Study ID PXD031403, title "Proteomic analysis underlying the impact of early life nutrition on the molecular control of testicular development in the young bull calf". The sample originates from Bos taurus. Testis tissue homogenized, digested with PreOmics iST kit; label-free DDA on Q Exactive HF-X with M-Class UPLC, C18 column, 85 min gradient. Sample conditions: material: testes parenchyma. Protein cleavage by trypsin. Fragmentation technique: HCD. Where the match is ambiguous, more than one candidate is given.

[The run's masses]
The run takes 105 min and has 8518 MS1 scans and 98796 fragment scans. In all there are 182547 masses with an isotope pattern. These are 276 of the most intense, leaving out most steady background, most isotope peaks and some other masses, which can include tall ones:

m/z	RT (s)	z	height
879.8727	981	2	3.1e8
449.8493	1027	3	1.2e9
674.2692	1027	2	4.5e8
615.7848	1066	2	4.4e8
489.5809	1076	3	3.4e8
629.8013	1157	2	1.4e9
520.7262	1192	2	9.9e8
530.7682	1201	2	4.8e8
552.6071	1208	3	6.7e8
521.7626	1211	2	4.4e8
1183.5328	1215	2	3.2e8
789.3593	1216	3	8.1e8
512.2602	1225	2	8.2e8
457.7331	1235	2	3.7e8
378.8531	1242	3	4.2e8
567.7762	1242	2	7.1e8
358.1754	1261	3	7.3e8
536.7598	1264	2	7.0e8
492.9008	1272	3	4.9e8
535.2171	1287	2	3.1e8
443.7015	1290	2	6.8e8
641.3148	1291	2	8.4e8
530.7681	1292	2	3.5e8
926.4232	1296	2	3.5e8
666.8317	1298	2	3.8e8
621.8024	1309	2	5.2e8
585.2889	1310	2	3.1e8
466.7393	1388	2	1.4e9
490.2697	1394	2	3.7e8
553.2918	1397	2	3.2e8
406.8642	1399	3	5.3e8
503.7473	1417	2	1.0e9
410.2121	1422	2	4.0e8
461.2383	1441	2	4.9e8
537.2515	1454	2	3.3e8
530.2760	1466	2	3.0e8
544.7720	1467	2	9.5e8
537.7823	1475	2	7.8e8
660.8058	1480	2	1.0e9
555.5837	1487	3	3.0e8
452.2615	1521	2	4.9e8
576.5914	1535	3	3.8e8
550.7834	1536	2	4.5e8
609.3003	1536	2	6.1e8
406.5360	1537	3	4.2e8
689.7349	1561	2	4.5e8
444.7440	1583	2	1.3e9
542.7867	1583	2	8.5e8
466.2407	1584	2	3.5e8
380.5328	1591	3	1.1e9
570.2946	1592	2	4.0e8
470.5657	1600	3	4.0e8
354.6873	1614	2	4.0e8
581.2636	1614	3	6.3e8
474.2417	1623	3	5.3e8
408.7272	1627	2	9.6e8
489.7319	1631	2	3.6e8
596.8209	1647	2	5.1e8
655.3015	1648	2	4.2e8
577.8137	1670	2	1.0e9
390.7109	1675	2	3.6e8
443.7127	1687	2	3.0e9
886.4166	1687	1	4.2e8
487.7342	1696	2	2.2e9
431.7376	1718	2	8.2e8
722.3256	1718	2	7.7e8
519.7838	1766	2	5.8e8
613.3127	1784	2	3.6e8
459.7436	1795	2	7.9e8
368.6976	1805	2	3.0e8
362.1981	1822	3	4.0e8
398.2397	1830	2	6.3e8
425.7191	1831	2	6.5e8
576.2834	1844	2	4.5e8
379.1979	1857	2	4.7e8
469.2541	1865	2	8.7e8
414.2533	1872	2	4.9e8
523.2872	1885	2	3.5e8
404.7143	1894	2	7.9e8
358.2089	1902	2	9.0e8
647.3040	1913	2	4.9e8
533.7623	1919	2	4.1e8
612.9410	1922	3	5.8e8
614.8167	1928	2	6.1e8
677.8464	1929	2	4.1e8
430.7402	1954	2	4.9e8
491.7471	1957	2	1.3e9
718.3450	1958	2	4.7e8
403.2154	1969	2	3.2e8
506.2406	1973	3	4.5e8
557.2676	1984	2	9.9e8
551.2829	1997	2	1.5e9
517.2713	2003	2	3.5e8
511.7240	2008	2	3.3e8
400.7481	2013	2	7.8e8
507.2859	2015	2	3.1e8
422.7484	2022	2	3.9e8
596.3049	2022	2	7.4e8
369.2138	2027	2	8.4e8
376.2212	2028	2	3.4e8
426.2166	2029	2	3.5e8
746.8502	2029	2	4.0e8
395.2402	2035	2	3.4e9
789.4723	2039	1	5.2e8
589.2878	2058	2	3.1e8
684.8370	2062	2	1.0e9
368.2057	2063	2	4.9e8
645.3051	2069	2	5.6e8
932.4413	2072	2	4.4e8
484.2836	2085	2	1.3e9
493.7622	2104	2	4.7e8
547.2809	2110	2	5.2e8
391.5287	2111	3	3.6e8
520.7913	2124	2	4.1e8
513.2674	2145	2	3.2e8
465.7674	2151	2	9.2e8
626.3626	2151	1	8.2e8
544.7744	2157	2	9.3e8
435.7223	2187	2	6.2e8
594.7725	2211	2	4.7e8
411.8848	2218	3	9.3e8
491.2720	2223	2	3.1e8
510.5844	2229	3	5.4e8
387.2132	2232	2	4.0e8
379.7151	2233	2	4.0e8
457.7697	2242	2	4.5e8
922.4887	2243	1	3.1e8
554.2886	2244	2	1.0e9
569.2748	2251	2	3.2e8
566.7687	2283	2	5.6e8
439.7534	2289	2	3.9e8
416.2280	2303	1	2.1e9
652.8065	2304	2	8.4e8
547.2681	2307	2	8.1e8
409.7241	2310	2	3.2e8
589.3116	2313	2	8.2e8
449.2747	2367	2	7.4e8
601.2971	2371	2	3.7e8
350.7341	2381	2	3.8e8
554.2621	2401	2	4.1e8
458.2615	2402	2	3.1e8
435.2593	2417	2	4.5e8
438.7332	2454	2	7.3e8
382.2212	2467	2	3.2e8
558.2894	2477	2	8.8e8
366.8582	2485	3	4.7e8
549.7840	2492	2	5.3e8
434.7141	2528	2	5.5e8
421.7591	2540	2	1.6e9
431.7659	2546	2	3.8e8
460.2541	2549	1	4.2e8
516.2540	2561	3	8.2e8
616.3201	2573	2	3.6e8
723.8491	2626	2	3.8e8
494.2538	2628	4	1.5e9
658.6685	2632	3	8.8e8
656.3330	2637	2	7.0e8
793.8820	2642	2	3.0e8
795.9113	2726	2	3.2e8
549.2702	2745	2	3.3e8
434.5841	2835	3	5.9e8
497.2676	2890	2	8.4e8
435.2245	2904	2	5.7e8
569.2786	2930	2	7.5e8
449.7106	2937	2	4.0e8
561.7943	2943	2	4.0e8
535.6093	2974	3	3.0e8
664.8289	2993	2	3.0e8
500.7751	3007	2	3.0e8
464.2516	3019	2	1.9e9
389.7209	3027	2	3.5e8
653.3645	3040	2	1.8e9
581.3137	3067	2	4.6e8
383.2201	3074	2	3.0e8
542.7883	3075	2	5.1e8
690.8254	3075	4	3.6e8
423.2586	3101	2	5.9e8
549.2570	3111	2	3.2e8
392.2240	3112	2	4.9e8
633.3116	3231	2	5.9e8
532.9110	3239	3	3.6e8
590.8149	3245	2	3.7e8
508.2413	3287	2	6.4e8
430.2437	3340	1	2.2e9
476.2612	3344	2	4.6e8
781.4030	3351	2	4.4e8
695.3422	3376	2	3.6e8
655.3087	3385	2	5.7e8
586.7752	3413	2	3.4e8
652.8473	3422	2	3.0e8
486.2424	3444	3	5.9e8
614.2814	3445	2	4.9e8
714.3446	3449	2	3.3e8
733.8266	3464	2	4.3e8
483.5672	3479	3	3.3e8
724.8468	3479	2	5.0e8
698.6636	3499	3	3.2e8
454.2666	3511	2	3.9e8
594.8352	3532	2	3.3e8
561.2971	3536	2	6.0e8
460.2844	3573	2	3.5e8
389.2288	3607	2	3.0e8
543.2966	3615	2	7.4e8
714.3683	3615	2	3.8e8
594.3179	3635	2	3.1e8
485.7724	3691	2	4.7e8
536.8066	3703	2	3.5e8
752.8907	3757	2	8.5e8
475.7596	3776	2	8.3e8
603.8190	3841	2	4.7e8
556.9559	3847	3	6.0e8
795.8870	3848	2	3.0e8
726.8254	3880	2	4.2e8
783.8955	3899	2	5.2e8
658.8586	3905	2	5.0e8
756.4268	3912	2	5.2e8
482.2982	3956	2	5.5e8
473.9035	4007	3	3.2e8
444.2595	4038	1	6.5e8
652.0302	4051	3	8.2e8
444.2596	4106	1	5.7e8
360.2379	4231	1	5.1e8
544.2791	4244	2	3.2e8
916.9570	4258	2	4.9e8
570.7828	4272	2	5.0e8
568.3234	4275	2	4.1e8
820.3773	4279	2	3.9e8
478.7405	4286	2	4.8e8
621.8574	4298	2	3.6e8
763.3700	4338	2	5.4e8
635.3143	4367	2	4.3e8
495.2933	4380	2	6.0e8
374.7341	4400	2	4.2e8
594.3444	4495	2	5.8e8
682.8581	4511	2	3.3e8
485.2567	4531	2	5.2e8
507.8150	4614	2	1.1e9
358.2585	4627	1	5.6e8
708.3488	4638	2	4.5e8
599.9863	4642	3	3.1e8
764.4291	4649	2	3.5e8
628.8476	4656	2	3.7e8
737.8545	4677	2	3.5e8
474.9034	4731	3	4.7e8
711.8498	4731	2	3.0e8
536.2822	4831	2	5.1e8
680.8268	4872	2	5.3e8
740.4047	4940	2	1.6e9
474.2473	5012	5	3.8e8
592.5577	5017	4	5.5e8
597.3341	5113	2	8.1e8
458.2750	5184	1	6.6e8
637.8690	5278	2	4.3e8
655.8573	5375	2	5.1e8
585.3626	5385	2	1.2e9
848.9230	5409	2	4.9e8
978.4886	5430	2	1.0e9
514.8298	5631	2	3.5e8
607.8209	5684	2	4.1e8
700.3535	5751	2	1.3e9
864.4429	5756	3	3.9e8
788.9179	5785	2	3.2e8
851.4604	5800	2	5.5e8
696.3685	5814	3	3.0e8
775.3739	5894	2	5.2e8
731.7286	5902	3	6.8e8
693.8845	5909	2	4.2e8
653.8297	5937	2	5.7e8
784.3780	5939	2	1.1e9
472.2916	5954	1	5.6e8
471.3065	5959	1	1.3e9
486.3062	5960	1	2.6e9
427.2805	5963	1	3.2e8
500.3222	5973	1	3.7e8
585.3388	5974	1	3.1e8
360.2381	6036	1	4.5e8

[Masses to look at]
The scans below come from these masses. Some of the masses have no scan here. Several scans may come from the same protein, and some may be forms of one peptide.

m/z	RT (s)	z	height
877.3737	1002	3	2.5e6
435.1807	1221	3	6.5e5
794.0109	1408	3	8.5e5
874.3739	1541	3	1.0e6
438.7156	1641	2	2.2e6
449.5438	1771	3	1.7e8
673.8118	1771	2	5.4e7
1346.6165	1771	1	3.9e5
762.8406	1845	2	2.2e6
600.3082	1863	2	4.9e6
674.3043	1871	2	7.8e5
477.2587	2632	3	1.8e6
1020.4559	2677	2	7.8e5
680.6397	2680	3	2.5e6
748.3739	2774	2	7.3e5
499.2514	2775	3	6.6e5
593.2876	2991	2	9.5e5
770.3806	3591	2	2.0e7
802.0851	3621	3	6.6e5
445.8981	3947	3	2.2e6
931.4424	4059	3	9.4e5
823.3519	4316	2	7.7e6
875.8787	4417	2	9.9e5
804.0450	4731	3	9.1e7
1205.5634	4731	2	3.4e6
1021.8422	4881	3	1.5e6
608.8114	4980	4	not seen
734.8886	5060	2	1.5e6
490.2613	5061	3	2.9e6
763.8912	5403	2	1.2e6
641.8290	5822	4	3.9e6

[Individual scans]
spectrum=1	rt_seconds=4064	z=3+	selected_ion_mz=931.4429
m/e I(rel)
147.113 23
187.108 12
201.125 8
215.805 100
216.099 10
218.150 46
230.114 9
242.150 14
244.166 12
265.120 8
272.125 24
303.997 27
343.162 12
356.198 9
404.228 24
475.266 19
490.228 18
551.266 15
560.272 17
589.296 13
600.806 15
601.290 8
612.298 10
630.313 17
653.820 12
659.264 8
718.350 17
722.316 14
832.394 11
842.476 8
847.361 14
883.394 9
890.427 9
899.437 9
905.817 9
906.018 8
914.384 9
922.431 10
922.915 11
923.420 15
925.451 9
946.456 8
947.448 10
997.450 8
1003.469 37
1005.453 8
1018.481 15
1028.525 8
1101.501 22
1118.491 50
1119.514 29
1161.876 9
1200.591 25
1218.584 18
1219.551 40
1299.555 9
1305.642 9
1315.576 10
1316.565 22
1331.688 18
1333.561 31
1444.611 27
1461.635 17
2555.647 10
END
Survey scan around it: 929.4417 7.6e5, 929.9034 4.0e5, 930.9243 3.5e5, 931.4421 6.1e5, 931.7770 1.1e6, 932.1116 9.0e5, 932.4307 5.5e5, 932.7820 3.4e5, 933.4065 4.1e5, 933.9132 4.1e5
Peak annotations: 147.113 y1, 201.125 y2-17, 216.099 int. NT, 218.150 y2, 230.114 int. QT, 242.150 int. IQ, 272.125 b3, 343.162 b4, 404.228 y3, 475.266 y4, 490.228 b5, 551.266 b10-18^2, 560.272 b10^2, 589.296 b6, 600.806 b11-18^2, 601.290 b11-17^2, 718.350 y6, 722.316 y13-18^2, 832.394 y7, 890.427 b8, 925.451 prec-18^3, 946.456 y8, 1003.469 y9, 1018.481 b9, 1101.501 b10-18, 1118.491 y10, 1119.514 b10, 1200.591 b11-18, 1218.584 b11, 1219.551 y11, 1315.576 y12-18, 1316.565 y12-17, 1331.688 b12, 1333.561 y12, 1444.611 y13-17, 1461.635 y13
Hits:
  GDVAFVK(cm)DQTVIQNTDGNNNEAWAK	leaning

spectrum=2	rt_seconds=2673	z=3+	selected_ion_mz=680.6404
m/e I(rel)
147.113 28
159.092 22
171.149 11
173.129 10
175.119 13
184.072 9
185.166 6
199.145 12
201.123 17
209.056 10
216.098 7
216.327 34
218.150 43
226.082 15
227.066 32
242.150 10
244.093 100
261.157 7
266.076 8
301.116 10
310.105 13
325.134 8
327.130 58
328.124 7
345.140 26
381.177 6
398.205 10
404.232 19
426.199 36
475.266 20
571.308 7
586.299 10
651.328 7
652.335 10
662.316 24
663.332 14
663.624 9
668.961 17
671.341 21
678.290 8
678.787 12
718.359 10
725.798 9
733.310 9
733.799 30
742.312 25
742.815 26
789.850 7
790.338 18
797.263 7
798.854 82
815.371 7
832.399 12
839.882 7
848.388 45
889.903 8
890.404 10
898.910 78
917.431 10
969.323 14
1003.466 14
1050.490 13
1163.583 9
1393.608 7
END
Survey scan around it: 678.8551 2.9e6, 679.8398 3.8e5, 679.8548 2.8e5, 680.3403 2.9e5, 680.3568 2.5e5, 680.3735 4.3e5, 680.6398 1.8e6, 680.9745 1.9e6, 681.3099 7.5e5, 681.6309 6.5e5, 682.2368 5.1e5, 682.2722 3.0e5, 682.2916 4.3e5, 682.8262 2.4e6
Peak annotations: 147.113 y1, 159.092 W immonium, 201.123 y2-17, 216.098 a2, 218.150 y2, 226.082 b2-18, 227.066 b2-17, 242.150 int. IQ, 244.093 b2, 327.130 b3-18, 345.140 b3, 404.232 y3, 426.199 b4-18, 475.266 y4, 586.299 y5-18, 678.290 y12^2, 678.787 y12^2+i, 718.359 y6, 733.310 y13-18^2, 733.799 y13-17^2, 742.312 y13^2, 742.815 y13^2+i, 789.850 y14-18^2, 790.338 y14-17^2, 798.854 y14^2, 815.371 y7-17, 832.399 y7, 839.882 y15-17^2, 848.388 y15^2, 889.903 y16-18^2, 890.404 y16-17^2, 898.910 y16^2, 1003.466 y9
Hits:
  DQTVIQNTDGNNNEAWAK with a sodium ion in place of a proton (+21.982 Da); the site is not settled	fairly confident

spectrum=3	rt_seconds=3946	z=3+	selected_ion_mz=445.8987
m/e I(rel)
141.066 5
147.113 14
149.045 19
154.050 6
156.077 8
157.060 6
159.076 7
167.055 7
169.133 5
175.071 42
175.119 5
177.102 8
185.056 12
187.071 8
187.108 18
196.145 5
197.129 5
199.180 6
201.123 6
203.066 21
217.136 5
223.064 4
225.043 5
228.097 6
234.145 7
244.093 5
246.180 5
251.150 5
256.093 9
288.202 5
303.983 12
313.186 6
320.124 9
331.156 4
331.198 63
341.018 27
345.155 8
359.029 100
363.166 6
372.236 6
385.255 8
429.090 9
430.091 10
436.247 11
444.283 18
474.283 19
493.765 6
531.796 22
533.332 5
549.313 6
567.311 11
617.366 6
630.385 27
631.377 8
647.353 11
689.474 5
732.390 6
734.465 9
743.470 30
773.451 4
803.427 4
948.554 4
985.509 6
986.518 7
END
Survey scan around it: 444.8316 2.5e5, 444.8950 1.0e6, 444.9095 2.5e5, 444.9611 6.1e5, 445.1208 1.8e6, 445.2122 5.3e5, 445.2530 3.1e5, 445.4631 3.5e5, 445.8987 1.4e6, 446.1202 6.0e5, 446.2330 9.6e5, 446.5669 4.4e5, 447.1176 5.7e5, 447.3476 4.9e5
Peak annotations: 141.066 int. SA-18, 147.113 y1, 159.076 int. SA, 175.071 a2, 185.056 b2-18, 187.071 int. AD, 203.066 b2, 234.145 y2, 244.093 int. ADG, 256.093 b3-18, 313.186 y3-18, 320.124 int. DGF, 331.198 y3, 372.236 y6^2, 444.283 y4, 474.283 y8^2, 531.796 y9^2, 567.311 y10^2, 630.385 y5, 743.470 y6
Hits:
  DSADGFLK(cm)IPSK	leaning

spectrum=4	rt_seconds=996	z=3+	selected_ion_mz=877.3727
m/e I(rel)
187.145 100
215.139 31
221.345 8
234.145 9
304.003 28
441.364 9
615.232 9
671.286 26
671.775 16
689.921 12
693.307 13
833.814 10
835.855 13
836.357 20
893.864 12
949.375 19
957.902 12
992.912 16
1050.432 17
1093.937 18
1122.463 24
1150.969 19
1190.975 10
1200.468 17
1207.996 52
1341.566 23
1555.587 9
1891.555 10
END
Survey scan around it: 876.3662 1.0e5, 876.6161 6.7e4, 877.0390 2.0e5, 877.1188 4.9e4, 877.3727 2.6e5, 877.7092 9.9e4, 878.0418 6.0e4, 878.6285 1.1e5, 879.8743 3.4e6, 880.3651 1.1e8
Peak annotations: none
Hits: not identified

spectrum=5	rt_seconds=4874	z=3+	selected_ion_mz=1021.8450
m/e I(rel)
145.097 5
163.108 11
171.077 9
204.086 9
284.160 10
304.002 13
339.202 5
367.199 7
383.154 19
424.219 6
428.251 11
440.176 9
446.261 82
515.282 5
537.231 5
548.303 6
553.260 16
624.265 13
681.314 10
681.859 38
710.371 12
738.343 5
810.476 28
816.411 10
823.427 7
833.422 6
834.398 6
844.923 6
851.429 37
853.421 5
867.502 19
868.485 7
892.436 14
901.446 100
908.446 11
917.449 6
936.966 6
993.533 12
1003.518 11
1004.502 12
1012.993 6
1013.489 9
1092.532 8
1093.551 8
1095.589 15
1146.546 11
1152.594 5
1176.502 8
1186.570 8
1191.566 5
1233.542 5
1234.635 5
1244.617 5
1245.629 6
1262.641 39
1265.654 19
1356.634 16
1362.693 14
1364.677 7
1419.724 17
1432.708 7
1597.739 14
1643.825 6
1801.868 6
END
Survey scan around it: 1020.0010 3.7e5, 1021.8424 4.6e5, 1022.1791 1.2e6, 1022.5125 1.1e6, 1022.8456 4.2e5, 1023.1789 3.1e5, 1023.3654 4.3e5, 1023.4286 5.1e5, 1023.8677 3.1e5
Peak annotations: 171.077 int. P(ox)G, 284.160 b3, 367.199 int. P(ox)GPV, 424.219 int. P(ox)GPVG, 440.176 int. P(ox)GPDG, 537.231 int. P(ox)GPDGP, 548.303 y11^2, 553.260 int. P(ox)GPVGE, 681.859 y14^2, 710.371 y15^2, 810.476 y8, 816.411 y17^2, 823.427 a9, 833.422 b9-18, 834.398 b9-17, 844.923 y18^2, 851.429 b9, 867.502 y9, 892.436 y19-18^2, 901.446 y19^2, 908.446 b10, 936.966 y20^2, 1003.518 b11-18, 1004.502 b11-17, 1012.993 y22-18^2, 1013.489 y22-17^2, 1095.589 y11, 1152.594 y12, 1244.617 b14-18, 1245.629 b14-17, 1262.641 b14, 1265.654 y13, 1362.693 y14, 1419.724 y15, 1432.708 b16, 1801.868 y19
Hits:
  GIP(ox)GPVGEQGLP(ox)GAP(ox)GPDGPP(ox)GPMGPP(ox)GLP(ox)GLK	doubtful

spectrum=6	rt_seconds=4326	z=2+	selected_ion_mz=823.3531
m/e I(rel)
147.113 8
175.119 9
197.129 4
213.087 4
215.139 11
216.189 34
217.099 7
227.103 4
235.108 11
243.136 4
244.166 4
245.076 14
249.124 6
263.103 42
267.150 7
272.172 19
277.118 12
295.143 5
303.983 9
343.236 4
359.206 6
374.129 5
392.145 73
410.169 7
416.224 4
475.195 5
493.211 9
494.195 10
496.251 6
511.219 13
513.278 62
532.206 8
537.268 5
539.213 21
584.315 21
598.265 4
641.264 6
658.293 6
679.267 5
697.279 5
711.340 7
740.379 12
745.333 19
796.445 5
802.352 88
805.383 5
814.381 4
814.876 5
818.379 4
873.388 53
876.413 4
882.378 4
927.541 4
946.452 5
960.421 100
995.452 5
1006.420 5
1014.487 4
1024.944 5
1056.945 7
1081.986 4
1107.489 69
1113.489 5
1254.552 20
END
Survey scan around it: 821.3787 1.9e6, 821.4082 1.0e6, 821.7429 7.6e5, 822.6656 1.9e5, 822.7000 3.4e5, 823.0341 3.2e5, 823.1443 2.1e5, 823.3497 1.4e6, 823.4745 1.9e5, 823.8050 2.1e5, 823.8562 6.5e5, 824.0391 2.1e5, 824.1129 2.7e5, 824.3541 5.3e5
Peak annotations: none
Hits: none found

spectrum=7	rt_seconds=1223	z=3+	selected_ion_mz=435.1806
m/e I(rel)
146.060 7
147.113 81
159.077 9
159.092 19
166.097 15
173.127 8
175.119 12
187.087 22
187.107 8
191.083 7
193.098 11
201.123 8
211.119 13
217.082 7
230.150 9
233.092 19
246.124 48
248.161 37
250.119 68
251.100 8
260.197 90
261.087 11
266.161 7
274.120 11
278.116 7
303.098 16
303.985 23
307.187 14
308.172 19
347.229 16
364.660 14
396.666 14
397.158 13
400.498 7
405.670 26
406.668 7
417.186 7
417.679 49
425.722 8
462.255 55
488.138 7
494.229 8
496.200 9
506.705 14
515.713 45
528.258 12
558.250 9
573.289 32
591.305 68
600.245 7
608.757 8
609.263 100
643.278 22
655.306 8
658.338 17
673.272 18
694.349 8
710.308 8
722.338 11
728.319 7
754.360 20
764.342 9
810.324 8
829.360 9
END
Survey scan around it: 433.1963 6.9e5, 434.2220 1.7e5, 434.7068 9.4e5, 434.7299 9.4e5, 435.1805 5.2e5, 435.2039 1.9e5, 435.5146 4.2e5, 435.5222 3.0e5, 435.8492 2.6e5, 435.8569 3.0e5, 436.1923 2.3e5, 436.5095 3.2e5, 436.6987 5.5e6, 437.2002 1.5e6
Peak annotations: 147.113 y1, 159.092 W immonium, 246.124 a2, 266.161 y2-18, 274.120 b2, 396.666 y6-18^2, 397.158 y6-17^2, 405.670 y6^2, 506.705 y8-18^2, 515.713 y8^2, 558.250 y4, 600.245 y9-17^2, 608.757 y9^2, 673.272 y5, 810.324 y6
Hits:
  SWGYHDC(cam)NHK	confident

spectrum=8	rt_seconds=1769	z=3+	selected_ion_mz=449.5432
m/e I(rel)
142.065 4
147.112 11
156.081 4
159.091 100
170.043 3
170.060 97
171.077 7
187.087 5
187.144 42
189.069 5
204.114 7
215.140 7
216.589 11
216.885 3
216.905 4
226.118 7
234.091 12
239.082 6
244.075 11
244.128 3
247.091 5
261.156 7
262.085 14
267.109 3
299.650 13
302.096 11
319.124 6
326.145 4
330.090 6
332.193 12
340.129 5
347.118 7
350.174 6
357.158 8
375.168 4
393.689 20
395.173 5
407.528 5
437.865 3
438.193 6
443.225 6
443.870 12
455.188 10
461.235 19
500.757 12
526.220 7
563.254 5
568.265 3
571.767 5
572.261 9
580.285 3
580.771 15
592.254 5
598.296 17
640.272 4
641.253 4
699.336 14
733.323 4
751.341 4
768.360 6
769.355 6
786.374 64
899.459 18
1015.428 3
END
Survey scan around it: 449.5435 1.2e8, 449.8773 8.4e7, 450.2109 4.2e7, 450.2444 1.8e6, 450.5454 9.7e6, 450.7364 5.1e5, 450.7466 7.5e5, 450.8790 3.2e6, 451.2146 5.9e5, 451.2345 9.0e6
Peak annotations: 147.112 y1, 159.091 W immonium, 187.144 int. TI-28, 215.140 int. TI, 234.091 int. C(cam)T-28, 244.075 int. C(cam)T-18, 244.128 y2-17, 261.156 y2, 262.085 int. C(cam)T, 267.109 int. HE, 299.650 y5^2, 319.124 a2, 326.145 int. STH, 332.193 y3, 347.118 b2, 350.174 y6^2, 357.158 int. C(cam)TI-18, 375.168 int. C(cam)TI, 393.689 y7^2, 443.225 y4-18, 443.870 prec-17^3, 455.188 int. STHE, 461.235 y4, 500.757 y9^2, 571.767 y10-18^2, 572.261 y10-17^2, 580.285 y5-18, 580.771 y10^2, 592.254 b10-17^2, 598.296 y5, 699.336 y6, 768.360 y7-18, 769.355 y7-17, 786.374 y7, 899.459 y8, 1015.428 b8
Hits:
  WC(cam)TISTHEANK	confident

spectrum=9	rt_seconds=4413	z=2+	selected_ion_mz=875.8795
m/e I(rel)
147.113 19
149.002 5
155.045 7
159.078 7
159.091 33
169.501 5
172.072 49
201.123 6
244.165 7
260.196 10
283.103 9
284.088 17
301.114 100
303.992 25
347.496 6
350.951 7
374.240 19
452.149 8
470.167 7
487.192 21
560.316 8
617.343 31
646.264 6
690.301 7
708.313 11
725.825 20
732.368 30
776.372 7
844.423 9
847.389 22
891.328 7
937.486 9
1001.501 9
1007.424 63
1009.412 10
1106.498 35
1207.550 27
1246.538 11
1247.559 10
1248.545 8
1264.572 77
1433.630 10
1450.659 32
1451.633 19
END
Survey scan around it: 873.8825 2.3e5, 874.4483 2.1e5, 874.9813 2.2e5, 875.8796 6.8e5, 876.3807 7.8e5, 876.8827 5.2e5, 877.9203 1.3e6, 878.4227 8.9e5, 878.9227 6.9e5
Peak annotations: 147.113 y1, 155.045 b2-17, 159.078 int. GT, 159.091 W immonium, 172.072 b2, 201.123 int. TV, 260.196 y2, 283.103 b3-18, 284.088 b3-17, 301.114 b3, 374.240 y3, 470.167 b4-17, 487.192 b4, 560.316 y4, 617.343 y5, 725.825 y12^2, 732.368 y6, 847.389 y7, 1007.424 y8, 1106.498 y9, 1207.550 y10, 1246.538 y11-18, 1247.559 y11-17, 1264.572 y11, 1433.630 y12-17, 1450.659 y12
Hits:
  NGEWGTVC(cam)DDGWNLK	confident

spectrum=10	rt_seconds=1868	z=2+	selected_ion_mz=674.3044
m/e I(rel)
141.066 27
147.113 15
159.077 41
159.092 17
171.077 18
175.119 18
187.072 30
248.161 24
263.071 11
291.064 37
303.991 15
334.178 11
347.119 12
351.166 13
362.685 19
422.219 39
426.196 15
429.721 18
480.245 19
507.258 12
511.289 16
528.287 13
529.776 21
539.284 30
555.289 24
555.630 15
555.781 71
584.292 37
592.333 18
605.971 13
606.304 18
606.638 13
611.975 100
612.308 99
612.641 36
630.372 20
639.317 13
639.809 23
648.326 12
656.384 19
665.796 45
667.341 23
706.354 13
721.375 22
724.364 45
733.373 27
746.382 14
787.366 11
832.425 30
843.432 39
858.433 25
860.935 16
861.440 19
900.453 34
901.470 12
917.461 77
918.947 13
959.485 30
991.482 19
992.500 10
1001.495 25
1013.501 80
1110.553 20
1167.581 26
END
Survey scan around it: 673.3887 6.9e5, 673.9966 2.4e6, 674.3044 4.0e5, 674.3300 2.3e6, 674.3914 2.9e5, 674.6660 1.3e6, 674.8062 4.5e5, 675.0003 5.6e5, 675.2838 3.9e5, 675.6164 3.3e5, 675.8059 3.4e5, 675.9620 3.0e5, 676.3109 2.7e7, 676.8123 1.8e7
Peak annotations: none
Hits: none found

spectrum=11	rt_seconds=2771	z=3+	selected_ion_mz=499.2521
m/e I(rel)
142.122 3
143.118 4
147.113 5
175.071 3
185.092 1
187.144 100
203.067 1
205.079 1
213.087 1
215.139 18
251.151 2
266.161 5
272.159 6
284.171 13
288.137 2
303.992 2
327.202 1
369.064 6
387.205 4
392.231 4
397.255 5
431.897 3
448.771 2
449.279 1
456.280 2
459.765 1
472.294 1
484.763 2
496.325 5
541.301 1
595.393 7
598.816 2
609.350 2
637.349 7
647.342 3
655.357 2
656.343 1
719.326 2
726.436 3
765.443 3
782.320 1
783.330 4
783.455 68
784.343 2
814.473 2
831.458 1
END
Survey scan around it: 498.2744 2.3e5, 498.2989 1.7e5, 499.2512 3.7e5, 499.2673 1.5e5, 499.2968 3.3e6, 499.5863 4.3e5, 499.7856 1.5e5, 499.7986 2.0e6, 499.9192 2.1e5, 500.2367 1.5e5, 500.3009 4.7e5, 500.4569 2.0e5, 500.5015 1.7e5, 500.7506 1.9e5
Peak annotations: 147.113 y1, 175.071 a2, 203.067 b2, 431.897 y11^3, 484.763 y8^2, 541.301 y9^2, 598.816 y10^2, 647.342 y11^2, 831.458 y7
Hits:
  DSPDIHQDLNTLK	fairly confident

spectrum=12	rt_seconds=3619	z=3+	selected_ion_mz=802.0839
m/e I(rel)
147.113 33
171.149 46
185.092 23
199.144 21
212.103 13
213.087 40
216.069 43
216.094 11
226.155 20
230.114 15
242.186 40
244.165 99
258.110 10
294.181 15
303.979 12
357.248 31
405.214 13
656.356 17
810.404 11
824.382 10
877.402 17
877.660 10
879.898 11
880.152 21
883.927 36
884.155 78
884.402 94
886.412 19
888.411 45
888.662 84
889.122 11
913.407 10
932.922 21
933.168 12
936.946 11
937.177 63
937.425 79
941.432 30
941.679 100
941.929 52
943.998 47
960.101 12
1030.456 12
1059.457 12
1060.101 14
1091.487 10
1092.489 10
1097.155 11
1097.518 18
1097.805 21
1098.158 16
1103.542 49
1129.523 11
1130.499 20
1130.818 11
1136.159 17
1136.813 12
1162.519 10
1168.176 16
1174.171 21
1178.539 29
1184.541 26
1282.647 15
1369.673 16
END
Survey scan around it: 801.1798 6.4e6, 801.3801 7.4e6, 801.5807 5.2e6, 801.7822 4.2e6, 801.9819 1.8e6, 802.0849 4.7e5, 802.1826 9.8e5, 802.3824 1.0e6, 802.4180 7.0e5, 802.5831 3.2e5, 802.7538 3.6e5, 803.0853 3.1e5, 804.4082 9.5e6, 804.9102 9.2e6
Peak annotations: 171.149 a2, 199.144 b2, 810.404 y13^2, 943.998 y16^2, 1103.542 y19^2, 1282.647 y10, 1369.673 y11
Hits:
  VVSTMPGIHLSPEQQQQQLQR	fairly confident

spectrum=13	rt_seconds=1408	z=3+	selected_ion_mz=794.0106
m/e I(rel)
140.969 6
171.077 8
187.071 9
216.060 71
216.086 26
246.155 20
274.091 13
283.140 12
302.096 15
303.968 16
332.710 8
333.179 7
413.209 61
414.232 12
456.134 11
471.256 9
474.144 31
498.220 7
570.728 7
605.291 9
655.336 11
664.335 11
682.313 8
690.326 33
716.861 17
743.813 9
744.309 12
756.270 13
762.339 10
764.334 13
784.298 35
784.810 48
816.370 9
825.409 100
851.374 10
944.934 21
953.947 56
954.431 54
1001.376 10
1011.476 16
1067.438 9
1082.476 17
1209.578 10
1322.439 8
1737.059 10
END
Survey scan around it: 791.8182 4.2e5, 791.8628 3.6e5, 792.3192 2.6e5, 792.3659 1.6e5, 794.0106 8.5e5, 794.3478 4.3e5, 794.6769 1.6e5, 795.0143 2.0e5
Peak annotations: 171.077 int. P(ox)G, 187.071 int. GE, 283.140 int. PGQ, 302.096 int. DGE, 413.209 y9^2, 414.232 y4, 456.134 b5-18, 471.256 y5, 474.144 b5, 498.220 int. PTGEP(ox), 605.291 y13^2, 655.336 y7, 690.326 y15^2, 756.270 b8, 762.339 y17^2, 825.409 y9, 944.934 y21-18^2, 953.947 y21^2, 1001.376 b11, 1011.476 y11, 1209.578 y13
Hits:
  GDDGEPGQTGSP(ox)GPTGEP(ox)GPSGPP(ox)GK	doubtful

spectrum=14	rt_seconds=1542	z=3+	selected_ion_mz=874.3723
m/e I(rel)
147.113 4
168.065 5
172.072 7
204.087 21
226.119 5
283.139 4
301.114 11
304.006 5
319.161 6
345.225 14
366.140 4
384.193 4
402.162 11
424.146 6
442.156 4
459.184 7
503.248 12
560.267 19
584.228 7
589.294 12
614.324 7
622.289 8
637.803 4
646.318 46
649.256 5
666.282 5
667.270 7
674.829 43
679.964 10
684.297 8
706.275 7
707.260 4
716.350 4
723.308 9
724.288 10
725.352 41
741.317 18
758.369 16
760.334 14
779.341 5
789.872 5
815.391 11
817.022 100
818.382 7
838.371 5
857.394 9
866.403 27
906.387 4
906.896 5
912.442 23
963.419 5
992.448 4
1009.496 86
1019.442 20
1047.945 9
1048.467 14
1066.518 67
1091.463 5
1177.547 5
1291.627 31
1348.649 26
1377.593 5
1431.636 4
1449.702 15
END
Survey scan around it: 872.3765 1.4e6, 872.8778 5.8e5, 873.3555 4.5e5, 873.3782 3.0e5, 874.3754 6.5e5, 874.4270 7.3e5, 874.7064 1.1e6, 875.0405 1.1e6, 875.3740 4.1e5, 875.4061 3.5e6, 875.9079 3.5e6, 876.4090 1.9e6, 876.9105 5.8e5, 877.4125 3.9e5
Peak annotations: 584.228 b7, 614.324 y6, 622.289 y12^2, 817.022 y25^3, 906.387 y18^2, 906.896 y18^2+i, 1019.442 y20^2, 1047.945 y21^2, 1091.463 y22^2
Hits:
  GDP(ox)GPSGP(ox)P(ox)GPP(ox)GEDGERGDDGEVGPR	doubtful

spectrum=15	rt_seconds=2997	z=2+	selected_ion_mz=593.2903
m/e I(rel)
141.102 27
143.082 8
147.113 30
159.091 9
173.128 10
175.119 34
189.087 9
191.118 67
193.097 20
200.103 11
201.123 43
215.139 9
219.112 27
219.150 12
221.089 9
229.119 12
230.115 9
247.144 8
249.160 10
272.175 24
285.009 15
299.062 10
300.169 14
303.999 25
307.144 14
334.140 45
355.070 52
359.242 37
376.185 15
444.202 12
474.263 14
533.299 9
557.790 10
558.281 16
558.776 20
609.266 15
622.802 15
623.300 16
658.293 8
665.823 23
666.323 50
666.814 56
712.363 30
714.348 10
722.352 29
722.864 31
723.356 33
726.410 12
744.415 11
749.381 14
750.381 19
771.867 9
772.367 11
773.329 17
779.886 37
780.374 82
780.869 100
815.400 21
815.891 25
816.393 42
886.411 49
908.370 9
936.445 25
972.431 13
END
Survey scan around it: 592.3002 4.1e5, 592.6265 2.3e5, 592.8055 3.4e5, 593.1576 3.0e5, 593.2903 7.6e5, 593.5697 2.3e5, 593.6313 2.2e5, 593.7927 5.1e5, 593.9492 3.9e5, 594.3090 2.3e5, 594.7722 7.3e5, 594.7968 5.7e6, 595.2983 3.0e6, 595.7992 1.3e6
Peak annotations: 147.113 y1, 159.091 W immonium, 272.175 a2, 300.169 b2, 307.144 y2, 444.202 y3, 658.293 y5, 773.329 y6, 886.411 y7
Hits:
  IWLDDVHC(cam)K	fairly confident

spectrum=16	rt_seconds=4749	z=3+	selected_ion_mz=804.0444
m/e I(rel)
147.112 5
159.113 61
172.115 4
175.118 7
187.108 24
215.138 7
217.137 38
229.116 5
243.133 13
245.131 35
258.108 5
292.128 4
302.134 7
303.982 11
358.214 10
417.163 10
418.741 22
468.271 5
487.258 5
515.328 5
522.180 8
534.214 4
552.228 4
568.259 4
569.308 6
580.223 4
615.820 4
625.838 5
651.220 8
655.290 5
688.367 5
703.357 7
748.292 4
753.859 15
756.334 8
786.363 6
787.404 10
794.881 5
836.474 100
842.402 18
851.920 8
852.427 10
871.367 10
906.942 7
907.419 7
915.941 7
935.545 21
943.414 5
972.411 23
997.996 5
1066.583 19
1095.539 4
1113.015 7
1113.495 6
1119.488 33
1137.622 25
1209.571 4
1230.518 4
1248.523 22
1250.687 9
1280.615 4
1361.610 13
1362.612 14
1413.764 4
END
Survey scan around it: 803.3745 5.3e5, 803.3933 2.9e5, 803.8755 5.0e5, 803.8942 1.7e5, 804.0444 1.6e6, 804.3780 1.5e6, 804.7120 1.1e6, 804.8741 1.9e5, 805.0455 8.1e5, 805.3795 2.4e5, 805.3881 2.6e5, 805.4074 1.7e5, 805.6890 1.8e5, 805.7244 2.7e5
Peak annotations: 159.113 a2, 175.118 y1, 187.108 b2, 258.108 int. QE, 292.128 int. YQ, 302.134 b3, 417.163 b4, 418.741 y8^2, 468.271 y9^2, 515.328 y5, 522.180 int. DDYQ, 552.228 a5, 569.308 y11^2, 580.223 b5, 787.404 y14^2, 836.474 y8, 851.920 y15^2, 852.427 y15^2+i, 906.942 y16-18^2, 915.941 y16^2, 935.545 y9, 1066.583 y10, 1137.622 y11, 1250.687 y12, 1413.764 y13
Hits:
  SVDDYQEC(cam)YLAMVPSHAVVAR	confident
Likely also present: MLLEFTDTSYEEK [z=2] - 147.112 y1, 245.131 b2, 358.214 b3, 487.258 b4, 568.259 y4, 655.290 y5, 756.334 y6, 871.367 y7, 972.411 y8, 1119.488 y9, 1248.523 y10, 1361.610 y11

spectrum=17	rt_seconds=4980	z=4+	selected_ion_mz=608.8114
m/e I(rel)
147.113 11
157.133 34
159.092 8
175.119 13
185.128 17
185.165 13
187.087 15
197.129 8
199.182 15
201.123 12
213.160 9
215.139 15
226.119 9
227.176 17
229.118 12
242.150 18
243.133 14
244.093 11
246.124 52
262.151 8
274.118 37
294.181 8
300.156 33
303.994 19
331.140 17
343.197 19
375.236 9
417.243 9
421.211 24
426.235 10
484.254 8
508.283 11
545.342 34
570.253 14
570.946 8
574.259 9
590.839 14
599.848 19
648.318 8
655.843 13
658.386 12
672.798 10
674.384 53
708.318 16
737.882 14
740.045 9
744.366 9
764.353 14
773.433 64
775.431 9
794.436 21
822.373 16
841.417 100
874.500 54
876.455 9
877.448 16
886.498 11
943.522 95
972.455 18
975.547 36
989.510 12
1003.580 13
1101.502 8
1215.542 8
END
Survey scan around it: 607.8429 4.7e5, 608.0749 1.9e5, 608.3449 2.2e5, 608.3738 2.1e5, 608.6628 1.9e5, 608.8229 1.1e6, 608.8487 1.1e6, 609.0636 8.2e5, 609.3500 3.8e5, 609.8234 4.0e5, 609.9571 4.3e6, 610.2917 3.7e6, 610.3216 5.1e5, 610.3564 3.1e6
Peak annotations: 147.113 y1, 226.119 b2-18, 294.181 y2, 508.283 y8^2, 570.253 b5, 655.843 y11-17^2, 737.882 y12^2, 794.436 y13^2
Hits:
  DKPDNFQLFQSPHGK(cm)DLLFK	doubtful

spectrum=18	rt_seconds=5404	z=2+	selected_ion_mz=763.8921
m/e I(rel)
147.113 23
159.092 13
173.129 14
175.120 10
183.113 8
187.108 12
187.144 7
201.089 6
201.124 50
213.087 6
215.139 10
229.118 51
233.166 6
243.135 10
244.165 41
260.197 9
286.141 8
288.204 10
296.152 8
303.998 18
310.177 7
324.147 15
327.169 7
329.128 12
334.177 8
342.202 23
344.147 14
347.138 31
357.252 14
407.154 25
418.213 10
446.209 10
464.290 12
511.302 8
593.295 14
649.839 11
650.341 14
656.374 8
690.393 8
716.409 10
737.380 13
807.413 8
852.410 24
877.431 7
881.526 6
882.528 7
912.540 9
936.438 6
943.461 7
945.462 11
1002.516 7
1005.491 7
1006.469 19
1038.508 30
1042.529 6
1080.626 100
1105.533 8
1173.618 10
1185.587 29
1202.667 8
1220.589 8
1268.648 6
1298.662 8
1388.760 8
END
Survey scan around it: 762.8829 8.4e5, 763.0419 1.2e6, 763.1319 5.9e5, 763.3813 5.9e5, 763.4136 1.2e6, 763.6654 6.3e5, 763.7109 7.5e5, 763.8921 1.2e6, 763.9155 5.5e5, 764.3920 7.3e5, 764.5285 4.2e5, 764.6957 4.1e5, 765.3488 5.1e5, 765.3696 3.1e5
Peak annotations: 147.113 y1, 201.124 a2, 229.118 b2, 260.197 y2, 342.202 b3, 464.290 y4, 593.295 y10^2, 649.839 y11^2, 650.341 y11^2+i, 737.380 y7, 852.410 y8, 877.431 b7, 1038.508 y9, 1185.587 y10, 1298.662 y11
Hits:
  DLLFK(cm)DSADGFLK	leaning

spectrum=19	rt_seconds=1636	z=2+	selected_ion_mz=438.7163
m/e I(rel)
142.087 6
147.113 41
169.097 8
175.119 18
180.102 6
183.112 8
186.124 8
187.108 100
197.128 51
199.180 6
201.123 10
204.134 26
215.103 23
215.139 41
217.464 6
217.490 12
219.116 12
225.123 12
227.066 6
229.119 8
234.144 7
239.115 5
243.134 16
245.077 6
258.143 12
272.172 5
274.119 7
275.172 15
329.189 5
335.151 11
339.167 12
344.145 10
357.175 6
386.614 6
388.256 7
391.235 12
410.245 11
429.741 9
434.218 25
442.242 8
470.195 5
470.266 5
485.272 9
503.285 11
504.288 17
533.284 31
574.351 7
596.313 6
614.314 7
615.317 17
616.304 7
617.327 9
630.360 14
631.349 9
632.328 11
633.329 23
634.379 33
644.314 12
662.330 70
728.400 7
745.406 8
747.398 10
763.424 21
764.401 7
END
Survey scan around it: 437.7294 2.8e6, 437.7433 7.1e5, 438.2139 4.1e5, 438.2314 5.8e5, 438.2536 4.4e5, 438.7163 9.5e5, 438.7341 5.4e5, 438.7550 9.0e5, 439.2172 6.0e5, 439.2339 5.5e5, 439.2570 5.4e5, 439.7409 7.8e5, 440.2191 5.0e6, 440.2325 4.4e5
Peak annotations: 175.119 y1, 187.108 a2, 215.103 b2, 335.151 y2, 344.145 b3, 434.218 y3, 533.284 y4, 644.314 y5-18, 662.330 y5
Hits:
  DVEVVC(cam)R	confident

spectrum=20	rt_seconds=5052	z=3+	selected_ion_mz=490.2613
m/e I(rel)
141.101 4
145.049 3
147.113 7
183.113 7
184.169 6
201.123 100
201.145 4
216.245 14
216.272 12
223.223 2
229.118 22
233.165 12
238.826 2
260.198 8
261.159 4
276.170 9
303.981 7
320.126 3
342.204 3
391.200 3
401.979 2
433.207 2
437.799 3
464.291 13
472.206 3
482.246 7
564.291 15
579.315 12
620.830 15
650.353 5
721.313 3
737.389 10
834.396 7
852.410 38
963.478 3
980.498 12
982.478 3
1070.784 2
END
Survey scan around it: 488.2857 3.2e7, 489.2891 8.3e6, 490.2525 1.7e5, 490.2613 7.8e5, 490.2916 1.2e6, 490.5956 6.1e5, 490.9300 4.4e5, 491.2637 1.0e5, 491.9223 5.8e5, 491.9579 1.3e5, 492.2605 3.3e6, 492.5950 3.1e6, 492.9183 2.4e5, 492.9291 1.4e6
Peak annotations: 147.113 y1, 201.123 a2, 229.118 b2, 233.165 int. LF-28, 260.198 y2, 261.159 int. LF, 276.170 int. FK, 320.126 int. DGF, 342.204 b3, 391.200 int. FKD, 433.207 int. DGFL, 464.291 y4, 482.246 y9-17^2, 564.291 y10^2, 579.315 y5, 620.830 y11^2, 650.353 y6, 737.389 y7, 834.396 y8-18, 852.410 y8, 963.478 y9-17, 980.498 y9
Hits:
  DLLFKDSADGFLK	confident

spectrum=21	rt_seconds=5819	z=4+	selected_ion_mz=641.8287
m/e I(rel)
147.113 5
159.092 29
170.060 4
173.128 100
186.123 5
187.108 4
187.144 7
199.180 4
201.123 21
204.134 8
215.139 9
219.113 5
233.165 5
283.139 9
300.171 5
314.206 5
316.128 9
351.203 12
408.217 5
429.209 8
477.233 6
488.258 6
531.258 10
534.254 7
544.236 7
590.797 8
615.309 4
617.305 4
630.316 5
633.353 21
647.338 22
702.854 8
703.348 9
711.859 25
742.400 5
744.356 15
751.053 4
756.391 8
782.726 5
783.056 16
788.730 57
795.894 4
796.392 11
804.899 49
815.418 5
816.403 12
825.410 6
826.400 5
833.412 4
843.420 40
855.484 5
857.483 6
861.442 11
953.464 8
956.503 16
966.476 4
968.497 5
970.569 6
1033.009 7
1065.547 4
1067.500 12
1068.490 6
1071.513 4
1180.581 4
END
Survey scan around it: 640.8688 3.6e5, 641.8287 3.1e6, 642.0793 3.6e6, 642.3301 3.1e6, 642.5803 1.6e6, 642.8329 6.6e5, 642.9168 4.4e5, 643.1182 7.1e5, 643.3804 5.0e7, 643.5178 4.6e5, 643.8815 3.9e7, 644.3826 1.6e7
Peak annotations: 147.113 y1, 159.092 W immonium, 173.128 a2, 186.123 y2-18, 187.108 y2-17, 201.123 b2, 204.134 y2, 300.171 int. IW, 316.128 int. WE, 351.203 y3, 429.209 int. GGK(cam)E, 477.233 y8^2, 488.258 y4, 534.254 y9^2, 590.797 y10^2, 617.305 y5, 647.338 y11^2, 702.854 y12-18^2, 703.348 y12-17^2, 711.859 y12^2, 744.356 b7, 788.730 y20^3, 795.894 y13-18^2, 796.392 y13-17^2, 804.899 y13^2, 816.403 y7, 825.410 b8-18, 826.400 b8-17, 843.420 b8, 861.442 y14^2, 953.464 y8, 956.503 b9, 968.497 y16^2, 1033.009 y17^2, 1067.500 y9, 1180.581 y10
Hits:
  TVGGK(cam)EDVIWELLNHAQEHFGK	leaning

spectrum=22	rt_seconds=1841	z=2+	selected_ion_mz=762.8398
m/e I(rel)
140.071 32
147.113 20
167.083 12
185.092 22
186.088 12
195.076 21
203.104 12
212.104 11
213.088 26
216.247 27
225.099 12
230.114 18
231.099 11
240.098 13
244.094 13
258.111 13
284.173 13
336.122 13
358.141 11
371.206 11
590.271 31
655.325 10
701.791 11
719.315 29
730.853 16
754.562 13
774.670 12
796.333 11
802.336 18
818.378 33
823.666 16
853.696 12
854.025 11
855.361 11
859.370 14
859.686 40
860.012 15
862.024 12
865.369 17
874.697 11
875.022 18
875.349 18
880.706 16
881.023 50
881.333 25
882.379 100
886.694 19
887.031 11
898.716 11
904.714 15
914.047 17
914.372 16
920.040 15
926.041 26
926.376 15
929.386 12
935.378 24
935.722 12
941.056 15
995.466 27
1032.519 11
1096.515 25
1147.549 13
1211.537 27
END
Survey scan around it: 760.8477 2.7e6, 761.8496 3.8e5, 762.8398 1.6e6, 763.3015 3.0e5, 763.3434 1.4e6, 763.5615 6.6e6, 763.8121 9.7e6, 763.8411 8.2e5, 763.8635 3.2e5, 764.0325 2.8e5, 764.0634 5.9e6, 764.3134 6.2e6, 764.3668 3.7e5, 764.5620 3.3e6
Peak annotations: 186.088 b2, 212.104 int. GGP, 590.271 y6, 719.315 y7, 818.378 y8-64, 882.379 y8, 995.466 y9, 1032.519 y10-64, 1096.515 y10, 1211.537 y11
Hits:
  ANQDTIYEGM(ox)GGPR	leaning
  ANQDTIYEGMGGP(ox)R	doubtful
These differ only in where the modification sits.

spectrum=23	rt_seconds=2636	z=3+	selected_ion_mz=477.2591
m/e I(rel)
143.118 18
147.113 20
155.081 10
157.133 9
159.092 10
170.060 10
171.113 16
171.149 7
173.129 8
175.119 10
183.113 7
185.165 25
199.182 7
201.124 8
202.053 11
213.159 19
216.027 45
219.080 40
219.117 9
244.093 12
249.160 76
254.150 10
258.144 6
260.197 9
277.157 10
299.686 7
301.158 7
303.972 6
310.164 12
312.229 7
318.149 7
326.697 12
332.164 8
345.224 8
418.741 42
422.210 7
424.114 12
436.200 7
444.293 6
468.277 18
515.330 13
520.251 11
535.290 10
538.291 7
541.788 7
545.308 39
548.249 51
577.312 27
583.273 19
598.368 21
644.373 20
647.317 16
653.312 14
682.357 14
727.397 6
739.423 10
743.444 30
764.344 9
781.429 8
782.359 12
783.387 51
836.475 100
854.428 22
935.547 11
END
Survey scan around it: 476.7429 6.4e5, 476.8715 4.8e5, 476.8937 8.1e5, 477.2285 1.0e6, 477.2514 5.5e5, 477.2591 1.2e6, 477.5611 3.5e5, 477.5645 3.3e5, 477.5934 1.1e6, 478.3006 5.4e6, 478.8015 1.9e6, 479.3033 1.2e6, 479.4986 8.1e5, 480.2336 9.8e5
Relative to scan 16, the neutral mass is about 980.36 Da lighter. Shared peaks include that scan's y1, y5, y8, y8^2, y9 and y9^2.
Peak annotations: 175.119 y1, 249.160 a2, 277.157 b2, 318.149 int. AM(ox)V, 326.697 y6^2, 332.164 int. LAM(ox), 345.224 y3, 418.741 y8^2, 444.293 y4, 468.277 y9^2, 515.330 y5, 541.788 y10^2, 577.312 y11^2, 739.423 y7, 836.475 y8, 935.547 y9
Hits:
  YLAM(ox)VPSHAVVAR	confident

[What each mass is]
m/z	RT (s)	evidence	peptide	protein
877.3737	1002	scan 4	unknown	-
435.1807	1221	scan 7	SWGYHDC(cam)NHK	CD5L
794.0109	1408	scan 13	GDDGEPGQTGSP(ox)GPTGEP(ox)GPSGPP(ox)GK (only a guess)	COL5A1, if the peptide is right
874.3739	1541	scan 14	GDP(ox)GPSGP(ox)P(ox)GPP(ox)GEDGERGDDGEVGPR (only a guess)	COL5A1, if the peptide is right
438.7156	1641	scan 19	DVEVVC(cam)R	CD5L
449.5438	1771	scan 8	WC(cam)TISTHEANK	TF
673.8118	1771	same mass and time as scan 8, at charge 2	WC(cam)TISTHEANK	TF
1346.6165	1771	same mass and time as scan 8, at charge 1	WC(cam)TISTHEANK	TF
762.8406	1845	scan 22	ANQDTIYEGM(ox)GGPR (site uncertain)	COL5A1
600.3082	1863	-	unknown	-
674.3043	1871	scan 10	unknown	-
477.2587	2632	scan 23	YLAM(ox)VPSHAVVAR	TF
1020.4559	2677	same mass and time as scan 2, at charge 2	DQTVIQNTDGNNNEAWAK and a sodium ion in place of a proton (+21.982 Da), position not fixed by the fragments	TF
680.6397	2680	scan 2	DQTVIQNTDGNNNEAWAK + a sodium ion in place of a proton (+21.982 Da) (site open)	TF
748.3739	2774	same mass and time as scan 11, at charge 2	DSPDIHQDLNTLK	MED9
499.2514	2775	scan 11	DSPDIHQDLNTLK	MED9
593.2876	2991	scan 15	IWLDDVHC(cam)K	CD5L
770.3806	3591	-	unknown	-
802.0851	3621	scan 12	VVSTMPGIHLSPEQQQQQLQR	MED9
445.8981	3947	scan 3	DSADGFLK(cm)IPSK (uncertain)	TF, if the peptide is right
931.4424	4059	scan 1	GDVAFVK(cm)DQTVIQNTDGNNNEAWAK (uncertain)	TF, if the peptide is right
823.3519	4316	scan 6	unknown	-
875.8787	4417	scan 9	NGEWGTVC(cam)DDGWNLK	CD5L
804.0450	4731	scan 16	SVDDYQEC(cam)YLAMVPSHAVVAR	TF
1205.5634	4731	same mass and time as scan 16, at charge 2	SVDDYQEC(cam)YLAMVPSHAVVAR	TF
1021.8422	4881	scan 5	GIP(ox)GPVGEQGLP(ox)GAP(ox)GPDGPP(ox)GPMGPP(ox)GLP(ox)GLK (only a guess)	COL5A1, if the peptide is right
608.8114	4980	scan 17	DKPDNFQLFQSPHGK(cm)DLLFK (only a guess)	TF, if the peptide is right
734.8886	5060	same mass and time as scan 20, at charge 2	DLLFKDSADGFLK	TF
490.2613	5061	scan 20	DLLFKDSADGFLK	TF
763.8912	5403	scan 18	DLLFK(cm)DSADGFLK (uncertain)	TF, if the peptide is right
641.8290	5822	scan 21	TVGGK(cam)EDVIWELLNHAQEHFGK (uncertain)	TF, if the peptide is right

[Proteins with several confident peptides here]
- Scans 2, 8, 16, 20 and 23: 5 peptides of Serotransferrin (TF, Q29443). These scans cover residues 27-37, 257-277, 315-327 and 561-578 of its 704 residues. Scans 1, 3, 17, 18 and 21 may belong here too.
- Scans 7, 9, 15 and 19: 4 peptides of CD5 molecule like (CD5L, A6QNW7). These scans cover residues 42-63, 407-415 and 428-437 of its 451 residues.
- Scans 11 and 12: 2 peptides of Mediator of RNA polymerase II transcription subunit 9 (MED9, Q2KHX9). These scans cover residues 78-90 and 99-119 of its 145 residues.